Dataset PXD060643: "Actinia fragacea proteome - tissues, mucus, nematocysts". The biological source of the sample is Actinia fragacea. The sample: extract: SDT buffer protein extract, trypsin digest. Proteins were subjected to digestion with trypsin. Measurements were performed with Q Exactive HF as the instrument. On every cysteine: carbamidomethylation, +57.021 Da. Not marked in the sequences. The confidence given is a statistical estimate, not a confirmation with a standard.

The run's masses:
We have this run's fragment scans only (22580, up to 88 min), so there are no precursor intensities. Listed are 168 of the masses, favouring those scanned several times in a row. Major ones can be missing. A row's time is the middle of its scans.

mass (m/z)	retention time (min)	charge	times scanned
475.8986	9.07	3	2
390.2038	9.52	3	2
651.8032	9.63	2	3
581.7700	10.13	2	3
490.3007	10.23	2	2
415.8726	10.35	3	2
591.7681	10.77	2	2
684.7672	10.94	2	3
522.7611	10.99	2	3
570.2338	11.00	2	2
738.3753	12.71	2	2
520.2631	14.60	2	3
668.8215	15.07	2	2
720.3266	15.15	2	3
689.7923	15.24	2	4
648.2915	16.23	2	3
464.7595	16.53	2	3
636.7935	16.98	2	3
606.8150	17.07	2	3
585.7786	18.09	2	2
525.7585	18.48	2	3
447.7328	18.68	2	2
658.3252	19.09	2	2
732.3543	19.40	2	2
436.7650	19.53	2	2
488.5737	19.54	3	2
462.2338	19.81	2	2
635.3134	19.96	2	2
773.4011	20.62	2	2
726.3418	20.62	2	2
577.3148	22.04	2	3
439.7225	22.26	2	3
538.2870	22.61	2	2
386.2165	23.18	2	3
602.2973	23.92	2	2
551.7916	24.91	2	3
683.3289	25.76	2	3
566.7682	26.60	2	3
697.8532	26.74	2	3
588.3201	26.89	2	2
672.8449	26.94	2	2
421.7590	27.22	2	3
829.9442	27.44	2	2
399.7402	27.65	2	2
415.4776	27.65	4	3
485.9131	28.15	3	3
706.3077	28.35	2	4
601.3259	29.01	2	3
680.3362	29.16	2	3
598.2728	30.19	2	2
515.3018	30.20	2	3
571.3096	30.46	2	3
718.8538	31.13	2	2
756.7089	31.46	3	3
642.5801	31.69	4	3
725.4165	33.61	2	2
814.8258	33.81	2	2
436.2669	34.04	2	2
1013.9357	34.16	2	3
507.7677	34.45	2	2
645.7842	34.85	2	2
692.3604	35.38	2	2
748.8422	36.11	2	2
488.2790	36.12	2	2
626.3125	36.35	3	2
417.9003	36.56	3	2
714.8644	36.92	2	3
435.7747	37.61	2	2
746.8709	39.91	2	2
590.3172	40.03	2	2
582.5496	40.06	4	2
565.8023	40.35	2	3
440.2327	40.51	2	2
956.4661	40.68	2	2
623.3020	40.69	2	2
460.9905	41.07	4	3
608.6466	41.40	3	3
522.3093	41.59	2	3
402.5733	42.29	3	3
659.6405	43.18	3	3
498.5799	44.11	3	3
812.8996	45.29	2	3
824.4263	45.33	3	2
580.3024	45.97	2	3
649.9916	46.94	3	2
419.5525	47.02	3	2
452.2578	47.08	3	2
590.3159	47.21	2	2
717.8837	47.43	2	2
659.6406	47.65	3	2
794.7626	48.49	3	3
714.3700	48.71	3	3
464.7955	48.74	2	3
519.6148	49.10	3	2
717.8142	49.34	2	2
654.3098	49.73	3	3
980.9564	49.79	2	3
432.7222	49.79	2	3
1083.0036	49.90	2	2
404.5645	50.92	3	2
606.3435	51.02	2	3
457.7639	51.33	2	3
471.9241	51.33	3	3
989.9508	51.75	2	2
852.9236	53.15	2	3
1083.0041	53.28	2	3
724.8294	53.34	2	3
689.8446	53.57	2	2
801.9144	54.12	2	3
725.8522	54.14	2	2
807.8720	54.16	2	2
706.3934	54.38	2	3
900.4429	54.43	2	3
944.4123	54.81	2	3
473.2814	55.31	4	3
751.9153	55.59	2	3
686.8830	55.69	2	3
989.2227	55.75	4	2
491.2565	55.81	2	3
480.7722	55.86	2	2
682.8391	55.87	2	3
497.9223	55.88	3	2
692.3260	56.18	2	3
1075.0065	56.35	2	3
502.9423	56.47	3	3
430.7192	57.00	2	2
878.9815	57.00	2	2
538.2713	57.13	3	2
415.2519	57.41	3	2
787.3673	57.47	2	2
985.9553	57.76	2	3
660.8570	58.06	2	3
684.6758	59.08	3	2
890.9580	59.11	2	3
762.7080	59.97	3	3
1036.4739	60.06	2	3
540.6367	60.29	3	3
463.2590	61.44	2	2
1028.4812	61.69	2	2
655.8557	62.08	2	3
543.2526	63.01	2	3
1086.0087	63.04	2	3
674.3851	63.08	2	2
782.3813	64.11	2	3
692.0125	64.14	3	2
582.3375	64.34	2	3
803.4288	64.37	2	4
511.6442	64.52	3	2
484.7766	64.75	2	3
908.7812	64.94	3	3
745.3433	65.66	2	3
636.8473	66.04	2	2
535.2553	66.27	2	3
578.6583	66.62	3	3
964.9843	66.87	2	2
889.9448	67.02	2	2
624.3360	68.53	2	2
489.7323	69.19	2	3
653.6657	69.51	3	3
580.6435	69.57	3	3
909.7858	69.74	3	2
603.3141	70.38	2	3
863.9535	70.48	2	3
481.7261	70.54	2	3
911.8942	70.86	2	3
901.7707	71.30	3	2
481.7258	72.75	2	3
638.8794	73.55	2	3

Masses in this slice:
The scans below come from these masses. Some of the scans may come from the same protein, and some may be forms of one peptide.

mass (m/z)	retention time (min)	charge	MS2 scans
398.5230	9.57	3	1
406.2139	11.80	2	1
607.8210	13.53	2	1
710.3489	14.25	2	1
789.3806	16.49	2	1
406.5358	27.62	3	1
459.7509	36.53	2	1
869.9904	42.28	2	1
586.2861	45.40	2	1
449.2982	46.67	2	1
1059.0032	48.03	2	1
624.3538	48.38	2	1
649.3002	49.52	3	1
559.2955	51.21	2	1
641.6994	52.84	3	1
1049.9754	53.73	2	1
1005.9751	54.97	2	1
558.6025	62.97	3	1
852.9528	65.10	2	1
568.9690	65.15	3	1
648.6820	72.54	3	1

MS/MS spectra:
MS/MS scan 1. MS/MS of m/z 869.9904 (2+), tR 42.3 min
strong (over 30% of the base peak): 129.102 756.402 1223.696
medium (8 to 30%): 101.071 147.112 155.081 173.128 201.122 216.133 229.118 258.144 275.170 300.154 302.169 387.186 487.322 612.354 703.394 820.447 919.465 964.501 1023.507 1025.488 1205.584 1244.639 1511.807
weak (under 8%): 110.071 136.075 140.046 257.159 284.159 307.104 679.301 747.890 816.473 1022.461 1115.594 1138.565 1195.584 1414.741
Candidates:
  VKPGIENNAITDLVQK (firm)
What each peak is: 147.11 -> y1 | 275.17 -> y2 | 487.32 -> y4 | 703.39 -> y6 | 816.47 -> y7 | 1115.59 -> y10 | 1244.64 -> y11 | 1414.74 -> y13 | 1511.81 -> y14 | 756.40 -> y14 2+ | 820.45 -> y15 2+ | 129.10 -> y1-H2O | 257.16 -> y2-H2O | 258.14 -> y2-NH3 | 747.89 -> y14-NH3 2+ | 300.15 -> internal GIE | 101.07 -> imm Q

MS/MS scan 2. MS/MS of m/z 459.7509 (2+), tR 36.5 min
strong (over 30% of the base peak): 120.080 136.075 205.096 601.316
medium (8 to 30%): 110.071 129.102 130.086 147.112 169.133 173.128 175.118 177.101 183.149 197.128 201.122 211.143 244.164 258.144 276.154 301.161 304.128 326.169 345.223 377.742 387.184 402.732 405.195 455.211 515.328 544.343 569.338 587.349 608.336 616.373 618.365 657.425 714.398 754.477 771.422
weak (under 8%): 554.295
Candidates:
  FGLPVEEK (firm)
What each peak is: 147.11 -> y1 | 276.15 -> y2 | 405.20 -> y3 | 601.32 -> y5 | 301.16 -> y5 2+ | 714.40 -> y6 | 771.42 -> y7 | 205.10 -> b2 | 129.10 -> y1-H2O | 130.09 -> y1-NH3 | 258.14 -> y2-H2O | 387.18 -> y3-H2O | 177.10 -> a2 | 169.13 -> internal PV-CO | 183.15 -> internal LP-CO | 197.13 -> internal PV | 211.14 -> internal LP | 326.17 -> internal PVE | 455.21 -> internal PVEE | 120.08 -> imm F

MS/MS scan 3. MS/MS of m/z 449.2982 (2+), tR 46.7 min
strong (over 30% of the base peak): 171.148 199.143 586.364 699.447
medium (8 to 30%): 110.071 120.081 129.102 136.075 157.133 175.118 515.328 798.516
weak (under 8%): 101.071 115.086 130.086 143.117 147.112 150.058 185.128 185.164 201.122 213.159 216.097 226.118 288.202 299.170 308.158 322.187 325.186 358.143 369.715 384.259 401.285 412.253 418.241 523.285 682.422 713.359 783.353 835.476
Candidates:
  VVLANILR (firm)
What each peak is: 175.12 -> y1 | 288.20 -> y2 | 401.29 -> y3 | 515.33 -> y4 | 586.36 -> y5 | 699.45 -> y6 | 798.52 -> y7 | 199.14 -> b2 | 384.26 -> y3-NH3 | 682.42 -> y6-NH3 | 171.15 -> a2 | 157.13 -> internal LA-CO | 185.13 -> internal LA | 185.16 -> internal VL-CO | 213.16 -> internal VL | 299.17 -> internal LAN | 412.25 -> internal LANI

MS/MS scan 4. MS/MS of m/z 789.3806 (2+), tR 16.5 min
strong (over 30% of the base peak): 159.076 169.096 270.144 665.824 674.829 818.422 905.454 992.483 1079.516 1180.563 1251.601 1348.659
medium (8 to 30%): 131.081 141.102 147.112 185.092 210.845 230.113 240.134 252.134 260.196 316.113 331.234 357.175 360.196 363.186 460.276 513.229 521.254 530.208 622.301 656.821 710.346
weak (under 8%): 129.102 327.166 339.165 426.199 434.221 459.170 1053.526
Candidates:
  SAAPATSSSPVTSASEK (good)
What each peak is: 147.11 -> y1 | 363.19 -> y3 | 434.22 -> y4 | 521.25 -> y5 | 622.30 -> y6 | 818.42 -> y8 | 905.45 -> y9 | 992.48 -> y10 | 1079.52 -> y11 | 1180.56 -> y12 | 1251.60 -> y13 | 1348.66 -> y14 | 674.83 -> y14 2+ | 710.35 -> y15 2+ | 159.08 -> b2 | 230.11 -> b3 | 327.17 -> b4 | 129.10 -> y1-H2O | 665.82 -> y14-H2O 2+ | 131.08 -> a2 | 141.10 -> internal AP-CO | 169.10 -> internal AP | 185.09 -> internal SP | 240.13 -> internal AAP | 252.13 -> internal PAT-H2O | 270.14 -> internal PAT | 357.18 -> internal PATS

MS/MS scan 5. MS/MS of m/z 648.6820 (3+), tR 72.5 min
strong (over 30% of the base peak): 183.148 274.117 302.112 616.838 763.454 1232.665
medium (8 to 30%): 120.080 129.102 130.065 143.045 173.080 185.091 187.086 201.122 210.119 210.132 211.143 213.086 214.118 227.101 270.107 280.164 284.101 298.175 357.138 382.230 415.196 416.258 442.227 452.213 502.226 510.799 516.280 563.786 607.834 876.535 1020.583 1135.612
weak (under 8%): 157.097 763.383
Candidates:
  DWLSPLPDGSLPHLQIR (firm)
What each peak is: 416.26 -> y3 | 763.45 -> y6 | 382.23 -> y6 2+ | 876.54 -> y7 | 1020.58 -> y9 | 510.80 -> y9 2+ | 1135.61 -> y10 | 1232.67 -> y11 | 616.84 -> y11 2+ | 302.11 -> b2 | 415.20 -> b3 | 502.23 -> b4 | 607.83 -> y11-H2O 2+ | 284.10 -> b2-H2O | 274.12 -> a2 | 157.10 -> internal SP-CO | 183.15 -> internal PL-CO | 185.09 -> internal SP | 201.12 -> internal LS | 211.14 -> internal PL | 213.09 -> internal PD | 270.11 -> internal PDG | 280.16 -> internal LSP-H2O | 298.18 -> internal LSP | 357.14 -> internal PDGS

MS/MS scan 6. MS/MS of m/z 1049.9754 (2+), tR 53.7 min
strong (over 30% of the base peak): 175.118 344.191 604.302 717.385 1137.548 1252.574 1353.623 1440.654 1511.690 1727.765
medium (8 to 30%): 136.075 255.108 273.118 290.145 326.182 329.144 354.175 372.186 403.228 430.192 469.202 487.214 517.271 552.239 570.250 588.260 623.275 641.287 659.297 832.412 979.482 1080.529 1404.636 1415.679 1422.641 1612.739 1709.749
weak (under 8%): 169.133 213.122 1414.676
Candidates:
  GTGGVDTASTDGTFDISNLDR (firm)
What each peak is: 175.12 -> y1 | 290.15 -> y2 | 403.23 -> y3 | 517.27 -> y4 | 604.30 -> y5 | 717.39 -> y6 | 832.41 -> y7 | 979.48 -> y8 | 1080.53 -> y9 | 1137.55 -> y10 | 1252.57 -> y11 | 1353.62 -> y12 | 1440.65 -> y13 | 1511.69 -> y14 | 1612.74 -> y15 | 1727.77 -> y16 | 273.12 -> b4 | 372.19 -> b5 | 487.21 -> b6 | 588.26 -> b7 | 659.30 -> b8 | 1422.64 -> y13-H2O | 1709.75 -> y16-H2O | 255.11 -> b4-H2O | 354.18 -> b5-H2O | 469.20 -> b6-H2O | 570.25 -> b7-H2O | 641.29 -> b8-H2O | 344.19 -> a5 | 329.14 -> internal GGVD | 430.19 -> internal DISN

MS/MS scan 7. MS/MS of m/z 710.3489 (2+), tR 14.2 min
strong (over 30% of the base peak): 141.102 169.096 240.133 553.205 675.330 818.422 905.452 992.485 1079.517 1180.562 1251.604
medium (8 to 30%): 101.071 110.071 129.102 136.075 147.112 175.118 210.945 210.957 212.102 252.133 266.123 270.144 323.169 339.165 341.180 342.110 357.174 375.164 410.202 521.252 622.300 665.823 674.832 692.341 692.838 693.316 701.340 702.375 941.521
Compared with scan 4, the neutral mass is about 158.06 Da lighter. Shared peaks include scan 4's y6, y8, y9, y10, y11, y12, y13 and y14 2+. Moved by the same mass: scan 4's b4 to 169.10 (b2 here).
Candidates:
  APATSSSPVTSASEK (firm)
What each peak is: 147.11 -> y1 | 521.25 -> y5 | 622.30 -> y6 | 818.42 -> y8 | 905.45 -> y9 | 992.49 -> y10 | 1079.52 -> y11 | 1180.56 -> y12 | 1251.60 -> y13 | 674.83 -> y14 2+ | 169.10 -> b2 | 240.13 -> b3 | 341.18 -> b4 | 129.10 -> y1-H2O | 665.82 -> y14-H2O 2+ | 323.17 -> b4-H2O | 410.20 -> b5-H2O | 141.10 -> a2 | 701.34 -> precursor-H2O 2+ | 252.13 -> internal PAT-H2O | 270.14 -> internal PAT | 357.17 -> internal PATS | 675.33 -> y14 2+ iso1

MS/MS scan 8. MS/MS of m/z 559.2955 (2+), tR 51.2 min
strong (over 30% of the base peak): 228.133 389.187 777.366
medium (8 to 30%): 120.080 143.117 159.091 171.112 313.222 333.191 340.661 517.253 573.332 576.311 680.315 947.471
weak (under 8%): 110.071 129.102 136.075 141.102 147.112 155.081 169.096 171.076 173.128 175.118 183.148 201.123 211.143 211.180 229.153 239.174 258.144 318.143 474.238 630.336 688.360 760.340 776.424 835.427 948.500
Candidates:
  GLGLPPFCTR (firm)
What each peak is: 175.12 -> y1 | 680.32 -> y5 | 340.66 -> y5 2+ | 777.37 -> y6 | 389.19 -> y6 2+ | 947.47 -> y8 | 474.24 -> y8 2+ | 171.11 -> b2 | 228.13 -> b3 | 760.34 -> y6-NH3 | 143.12 -> a2 | 183.15 -> internal LP-CO | 211.14 -> internal LP | 120.08 -> imm F

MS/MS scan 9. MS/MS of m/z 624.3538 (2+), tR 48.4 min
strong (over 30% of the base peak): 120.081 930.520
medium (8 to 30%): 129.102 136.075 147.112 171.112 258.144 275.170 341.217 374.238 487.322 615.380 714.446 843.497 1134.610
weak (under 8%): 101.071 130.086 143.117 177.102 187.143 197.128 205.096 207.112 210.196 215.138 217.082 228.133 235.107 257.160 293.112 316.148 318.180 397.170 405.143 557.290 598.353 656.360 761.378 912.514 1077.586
Candidates:
  LGFSEVQLVQK (firm)
What each peak is: 147.11 -> y1 | 275.17 -> y2 | 374.24 -> y3 | 487.32 -> y4 | 615.38 -> y5 | 714.45 -> y6 | 843.50 -> y7 | 930.52 -> y8 | 1077.59 -> y9 | 1134.61 -> y10 | 171.11 -> b2 | 318.18 -> b3 | 761.38 -> b7 | 129.10 -> y1-H2O | 130.09 -> y1-NH3 | 257.16 -> y2-H2O | 258.14 -> y2-NH3 | 598.35 -> y5-NH3 | 912.51 -> y8-H2O | 143.12 -> a2 | 177.10 -> internal GF-CO | 205.10 -> internal GF | 207.11 -> internal FS-CO | 217.08 -> internal SE | 228.13 -> internal VQ | 235.11 -> internal FS | 316.15 -> internal SEV | 341.22 -> internal VQL | 101.07 -> imm Q | 120.08 -> imm F

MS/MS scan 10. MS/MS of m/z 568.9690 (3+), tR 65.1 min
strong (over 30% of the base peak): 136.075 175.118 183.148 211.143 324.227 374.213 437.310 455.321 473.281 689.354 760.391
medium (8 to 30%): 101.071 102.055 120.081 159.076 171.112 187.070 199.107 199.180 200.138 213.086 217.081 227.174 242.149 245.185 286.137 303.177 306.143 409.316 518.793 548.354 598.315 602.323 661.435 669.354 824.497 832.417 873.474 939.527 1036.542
Candidates:
  ADVLQAAYLASEVAQR (firm)
What each peak is: 175.12 -> y1 | 303.18 -> y2 | 374.21 -> y3 | 473.28 -> y4 | 602.32 -> y5 | 689.35 -> y6 | 760.39 -> y7 | 873.47 -> y8 | 1036.54 -> y9 | 187.07 -> b2 | 286.14 -> b3 | 598.32 -> b6 | 669.35 -> b7 | 832.42 -> b8 | 159.08 -> a2 | 171.11 -> internal VA | 217.08 -> internal SE | 242.15 -> internal LQ | 306.14 -> internal AAY | 101.07 -> imm Q | 102.06 -> imm E | 136.08 -> imm Y

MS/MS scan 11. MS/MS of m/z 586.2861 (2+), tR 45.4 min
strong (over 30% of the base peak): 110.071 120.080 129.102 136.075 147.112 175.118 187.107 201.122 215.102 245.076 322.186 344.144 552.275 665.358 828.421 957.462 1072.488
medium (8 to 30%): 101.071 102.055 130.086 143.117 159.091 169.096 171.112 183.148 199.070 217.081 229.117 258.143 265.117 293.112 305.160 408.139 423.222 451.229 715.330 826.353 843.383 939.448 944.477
Candidates:
  VDEYLTEFR (firm)
What each peak is: 175.12 -> y1 | 322.19 -> y2 | 451.23 -> y3 | 552.28 -> y4 | 665.36 -> y5 | 828.42 -> y6 | 957.46 -> y7 | 1072.49 -> y8 | 215.10 -> b2 | 344.14 -> b3 | 305.16 -> y2-NH3 | 939.45 -> y7-H2O | 187.11 -> a2 | 217.08 -> internal DE-CO | 245.08 -> internal DE | 265.12 -> internal EY-CO | 293.11 -> internal EY | 408.14 -> internal DEY | 102.06 -> imm E | 120.08 -> imm F | 136.08 -> imm Y

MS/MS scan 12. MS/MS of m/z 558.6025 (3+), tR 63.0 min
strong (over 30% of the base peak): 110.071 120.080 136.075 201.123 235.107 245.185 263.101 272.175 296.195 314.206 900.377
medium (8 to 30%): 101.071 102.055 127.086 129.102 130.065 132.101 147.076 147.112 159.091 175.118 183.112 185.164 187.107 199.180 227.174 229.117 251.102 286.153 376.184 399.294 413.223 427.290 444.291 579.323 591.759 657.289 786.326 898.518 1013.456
Candidates:
  DFLVWINEEDHTR (firm)
What each peak is: 175.12 -> y1 | 413.22 -> y3 | 657.29 -> y5 | 786.33 -> y6 | 900.38 -> y7 | 1013.46 -> y8 | 263.10 -> b2 | 376.18 -> b3 | 591.76 -> y9-NH3 2+ | 235.11 -> a2 | 102.06 -> imm E | 110.07 -> imm H | 120.08 -> imm F | 159.09 -> imm W

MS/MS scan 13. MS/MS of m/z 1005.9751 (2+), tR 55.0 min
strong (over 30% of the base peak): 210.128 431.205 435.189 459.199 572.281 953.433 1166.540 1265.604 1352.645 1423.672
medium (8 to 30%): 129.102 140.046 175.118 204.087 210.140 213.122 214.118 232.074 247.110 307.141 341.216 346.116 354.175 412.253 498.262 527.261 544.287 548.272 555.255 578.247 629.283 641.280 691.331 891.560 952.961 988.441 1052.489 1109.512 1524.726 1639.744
Candidates:
  GTGGVDTASVGGVFDISNSDR (firm)
What each peak is: 175.12 -> y1 | 578.25 -> y5 | 691.33 -> y6 | 953.43 -> y8 | 1052.49 -> y9 | 1109.51 -> y10 | 555.26 -> y10 2+ | 1166.54 -> y11 | 1265.60 -> y12 | 1352.65 -> y13 | 1423.67 -> y14 | 1524.73 -> y15 | 1639.74 -> y16 | 354.18 -> b5-H2O | 641.28 -> b8-H2O | 214.12 -> internal GGV

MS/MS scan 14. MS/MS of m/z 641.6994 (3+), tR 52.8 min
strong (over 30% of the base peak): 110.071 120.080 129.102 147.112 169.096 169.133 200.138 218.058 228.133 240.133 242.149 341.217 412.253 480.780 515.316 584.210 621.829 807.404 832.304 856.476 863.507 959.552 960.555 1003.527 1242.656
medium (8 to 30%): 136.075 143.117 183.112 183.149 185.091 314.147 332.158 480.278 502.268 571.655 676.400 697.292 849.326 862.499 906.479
Candidates: no confident match

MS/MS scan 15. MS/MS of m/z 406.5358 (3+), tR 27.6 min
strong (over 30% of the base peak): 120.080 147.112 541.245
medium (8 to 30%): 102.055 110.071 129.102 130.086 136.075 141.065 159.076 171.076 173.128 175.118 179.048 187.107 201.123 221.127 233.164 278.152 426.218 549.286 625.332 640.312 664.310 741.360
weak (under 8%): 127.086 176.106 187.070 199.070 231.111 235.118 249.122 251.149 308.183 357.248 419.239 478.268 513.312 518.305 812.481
Candidates:
  ESIFTVDGGHR (firm)
What each peak is: 175.12 -> y1 | 426.22 -> y4 | 541.25 -> y5 | 640.31 -> y6 | 741.36 -> y7 | 199.07 -> b2-H2O | 102.06 -> a1 | 173.13 -> internal SI-CO | 201.12 -> internal SI | 221.13 -> internal FT-CO | 231.11 -> internal FT-H2O | 249.12 -> internal FT | 110.07 -> imm H | 120.08 -> imm F

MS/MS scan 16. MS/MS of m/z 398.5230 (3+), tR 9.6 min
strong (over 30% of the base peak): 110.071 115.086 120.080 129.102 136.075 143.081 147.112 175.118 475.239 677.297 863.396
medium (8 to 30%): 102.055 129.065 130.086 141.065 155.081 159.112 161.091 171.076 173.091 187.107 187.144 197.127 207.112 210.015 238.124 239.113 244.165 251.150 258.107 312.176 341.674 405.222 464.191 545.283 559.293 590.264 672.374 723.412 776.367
Candidates:
  AATSSVSDYHR (firm)
What each peak is: 175.12 -> y1 | 312.18 -> y2 | 475.24 -> y3 | 238.12 -> y3 2+ | 590.26 -> y4 | 677.30 -> y5 | 776.37 -> y6 | 863.40 -> y7 | 143.08 -> b2 | 115.09 -> a2 | 155.08 -> internal AT-H2O | 159.11 -> internal SV-CO | 173.09 -> internal AT | 187.11 -> internal SV | 110.07 -> imm H | 136.08 -> imm Y

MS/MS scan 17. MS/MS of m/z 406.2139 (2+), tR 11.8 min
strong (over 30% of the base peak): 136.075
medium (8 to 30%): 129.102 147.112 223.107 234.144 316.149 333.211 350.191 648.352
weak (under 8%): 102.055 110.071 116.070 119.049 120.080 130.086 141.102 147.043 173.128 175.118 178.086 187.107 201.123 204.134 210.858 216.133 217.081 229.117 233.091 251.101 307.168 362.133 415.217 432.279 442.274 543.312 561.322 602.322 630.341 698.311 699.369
Candidates:
  YSEVVSK (firm)
What each peak is: 147.11 -> y1 | 234.14 -> y2 | 333.21 -> y3 | 432.28 -> y4 | 561.32 -> y5 | 648.35 -> y6 | 251.10 -> b2 | 129.10 -> y1-H2O | 130.09 -> y1-NH3 | 216.13 -> y2-H2O | 543.31 -> y5-H2O | 630.34 -> y6-H2O | 233.09 -> b2-H2O | 362.13 -> b3-H2O | 223.11 -> a2 | 187.11 -> internal VS | 201.12 -> internal EV-CO | 217.08 -> internal SE | 229.12 -> internal EV | 316.15 -> internal SEV | 415.22 -> internal SEVV | 102.06 -> imm E | 136.08 -> imm Y

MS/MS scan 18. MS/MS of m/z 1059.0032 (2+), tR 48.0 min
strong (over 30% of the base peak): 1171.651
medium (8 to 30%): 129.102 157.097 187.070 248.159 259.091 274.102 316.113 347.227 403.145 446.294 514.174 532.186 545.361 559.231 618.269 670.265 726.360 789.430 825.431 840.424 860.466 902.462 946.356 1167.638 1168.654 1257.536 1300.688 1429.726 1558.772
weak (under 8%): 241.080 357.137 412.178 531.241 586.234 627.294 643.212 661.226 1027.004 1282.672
Candidates:
  GVESGEEEEPTIAEDVVVTK (good)
What each peak is: 248.16 -> y2 | 347.23 -> y3 | 446.29 -> y4 | 545.36 -> y5 | 789.43 -> y7 | 860.47 -> y8 | 1171.65 -> y11 | 1300.69 -> y12 | 1429.73 -> y13 | 1558.77 -> y14 | 157.10 -> b2 | 559.23 -> b6 | 946.36 -> b9 | 1257.54 -> b12 | 1282.67 -> y12-H2O | 412.18 -> b5-H2O | 670.27 -> b7-H2O | 129.10 -> a2 | 187.07 -> internal GE | 241.08 -> internal EE-H2O | 259.09 -> internal EE | 274.10 -> internal ESG | 316.11 -> internal GEE | 403.15 -> internal ESGE | 627.29 -> internal PTIAED

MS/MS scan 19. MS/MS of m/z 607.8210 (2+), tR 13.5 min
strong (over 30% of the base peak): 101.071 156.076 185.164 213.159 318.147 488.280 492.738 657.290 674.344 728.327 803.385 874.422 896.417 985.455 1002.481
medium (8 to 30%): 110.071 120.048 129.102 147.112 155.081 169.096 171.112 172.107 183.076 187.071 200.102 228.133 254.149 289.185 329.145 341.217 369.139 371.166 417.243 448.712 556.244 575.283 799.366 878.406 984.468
Candidates:
  IVQAEGEAQAAK (firm)
What each peak is: 147.11 -> y1 | 289.19 -> y3 | 417.24 -> y4 | 488.28 -> y5 | 674.34 -> y7 | 803.39 -> y8 | 874.42 -> y9 | 1002.48 -> y10 | 213.16 -> b2 | 341.22 -> b3 | 129.10 -> y1-H2O | 984.47 -> y10-H2O | 985.46 -> y10-NH3 | 492.74 -> y10-H2O 2+ | 185.16 -> a2 | 172.11 -> internal QA-CO | 187.07 -> internal EG | 200.10 -> internal QA | 228.13 -> internal VQ | 329.15 -> internal QAE | 101.07 -> imm Q

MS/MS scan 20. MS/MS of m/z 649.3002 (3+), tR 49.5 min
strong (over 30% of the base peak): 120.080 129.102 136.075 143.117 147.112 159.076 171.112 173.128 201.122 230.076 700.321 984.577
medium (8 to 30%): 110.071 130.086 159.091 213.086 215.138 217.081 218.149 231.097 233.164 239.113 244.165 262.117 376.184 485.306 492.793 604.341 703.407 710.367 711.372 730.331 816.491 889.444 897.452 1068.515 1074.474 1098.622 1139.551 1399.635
Candidates:
  AVDNFPDLSSHNNWMAK (good)
What each peak is: 147.11 -> y1 | 218.15 -> y2 | 1074.47 -> y9 | 1399.64 -> y12 | 700.32 -> y12 2+ | 171.11 -> b2 | 129.10 -> y1-H2O | 130.09 -> y1-NH3 | 201.12 -> y2-NH3 | 143.12 -> a2 | 213.09 -> internal PD | 230.08 -> internal DN | 262.12 -> internal NF | 110.07 -> imm H | 120.08 -> imm F | 159.09 -> imm W

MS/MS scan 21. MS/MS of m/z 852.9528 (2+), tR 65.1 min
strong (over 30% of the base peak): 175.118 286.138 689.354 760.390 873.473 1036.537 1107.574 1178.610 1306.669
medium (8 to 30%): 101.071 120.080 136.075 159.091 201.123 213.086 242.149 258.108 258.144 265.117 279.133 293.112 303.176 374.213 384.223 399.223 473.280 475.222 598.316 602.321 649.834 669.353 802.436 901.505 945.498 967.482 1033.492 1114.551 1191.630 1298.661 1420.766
The same neutral mass as scan 10, in a different charge state and at about the same time. The peaks in common include scan 10's y2, y3, y4, y5, y6, y7, y8 and y9.
Candidates:
  ADVLQAAYLASEVAQR (firm)
What each peak is: 175.12 -> y1 | 303.18 -> y2 | 374.21 -> y3 | 473.28 -> y4 | 602.32 -> y5 | 689.35 -> y6 | 760.39 -> y7 | 873.47 -> y8 | 1036.54 -> y9 | 1107.57 -> y10 | 1178.61 -> y11 | 1306.67 -> y12 | 286.14 -> b3 | 399.22 -> b4 | 598.32 -> b6 | 669.35 -> b7 | 945.50 -> b9 | 258.14 -> a3 | 242.15 -> internal LQ | 384.22 -> internal LQAA | 101.07 -> imm Q | 136.08 -> imm Y

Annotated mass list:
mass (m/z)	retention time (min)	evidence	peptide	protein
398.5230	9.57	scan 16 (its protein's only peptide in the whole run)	AATSSVSDYHR	Uncharacterized protein LOC116308183 (A0A6P8J372) (rests on one peptide)
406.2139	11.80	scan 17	YSEVVSK	Proliferation-associated protein 2G4-like (A0A6P8HDR9)
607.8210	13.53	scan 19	IVQAEGEAQAAK	Prohibitin (A0A6P8IE11)
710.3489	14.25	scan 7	APATSSSPVTSASEK	Elongation factor 1-delta-like isoform X1 (A0A6P8HL25)
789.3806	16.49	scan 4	SAAPATSSSPVTSASEK	Elongation factor 1-delta-like isoform X1 (A0A6P8HL25)
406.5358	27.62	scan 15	ESIFTVDGGHR	Prohibitin (A0A6P8IE11)
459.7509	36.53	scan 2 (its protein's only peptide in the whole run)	FGLPVEEK	LOW QUALITY PROTEIN: 2-oxoglutarate-dependent dioxygenase htyE-like (A0A6P8HQ31) (rests on one peptide)
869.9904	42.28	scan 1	VKPGIENNAITDLVQK	Proliferation-associated protein 2G4-like (A0A6P8HDR9)
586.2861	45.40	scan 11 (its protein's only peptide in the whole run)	VDEYLTEFR	Guanylate-binding protein 4-like (A0A6P8JBE5) (rests on one peptide)
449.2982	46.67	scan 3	VVLANILR	Cytochrome P450 4V2-like (A0A6P8I1N5)
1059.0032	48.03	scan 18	GVESGEEEEPTIAEDVVVTK	Proliferation-associated protein 2G4-like (A0A6P8HDR9)
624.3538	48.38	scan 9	LGFSEVQLVQK	creatine kinase (A0A6P8I1Y8)
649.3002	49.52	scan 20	AVDNFPDLSSHNNWMAK	creatine kinase (A0A6P8I1Y8)
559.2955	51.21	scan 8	GLGLPPFCTR	creatine kinase (A0A6P8I1Y8)
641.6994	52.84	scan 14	unassigned	-
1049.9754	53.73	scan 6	GTGGVDTASTDGTFDISNLDR	creatine kinase (A0A6P8I1Y8)
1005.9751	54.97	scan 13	GTGGVDTASVGGVFDISNSDR	creatine kinase (A0A6P8I1Y8)
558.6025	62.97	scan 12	DFLVWINEEDHTR	creatine kinase (A0A6P8I1Y8)
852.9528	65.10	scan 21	ADVLQAAYLASEVAQR	Proliferation-associated protein 2G4-like (A0A6P8HDR9)
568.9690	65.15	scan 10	ADVLQAAYLASEVAQR	Proliferation-associated protein 2G4-like (A0A6P8HDR9)
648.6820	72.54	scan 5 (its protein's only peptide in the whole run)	DWLSPLPDGSLPHLQIR	Protein IWS1 homolog (A0A6P8HSD8) (rests on one peptide)

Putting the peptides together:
- Scans 1, 10, 17, 18 and 21: 4 peptides of Proliferation-associated protein 2G4-like (LOC116288113, A0A6P8HDR9, Actinia tenebrosa). These scans cover residues 42-61, 181-196, 198-213 and 306-312 of its 430 residues.
- Scans 4 and 7: 2 peptides of Elongation factor 1-delta-like isoform X1 (LOC116290423, A0A6P8HL25, Actinia tenebrosa). These scans cover residues 73-89 of its 279 residues.
- Scans 6, 8, 9, 12, 13 and 20: 6 peptides of creatine kinase (LOC116295265, A0A6P8I1Y8, Actinia tenebrosa). These scans cover residues 166-175, 348-368, 622-634, 719-739, 816-832 and 1141-1151 of its 1178 residues.
- Scans 15 and 19: 2 peptides of Prohibitin (LOC116300145, A0A6P8IE11, Actinia tenebrosa). These scans cover residues 38-48 and 224-235 of its 298 residues.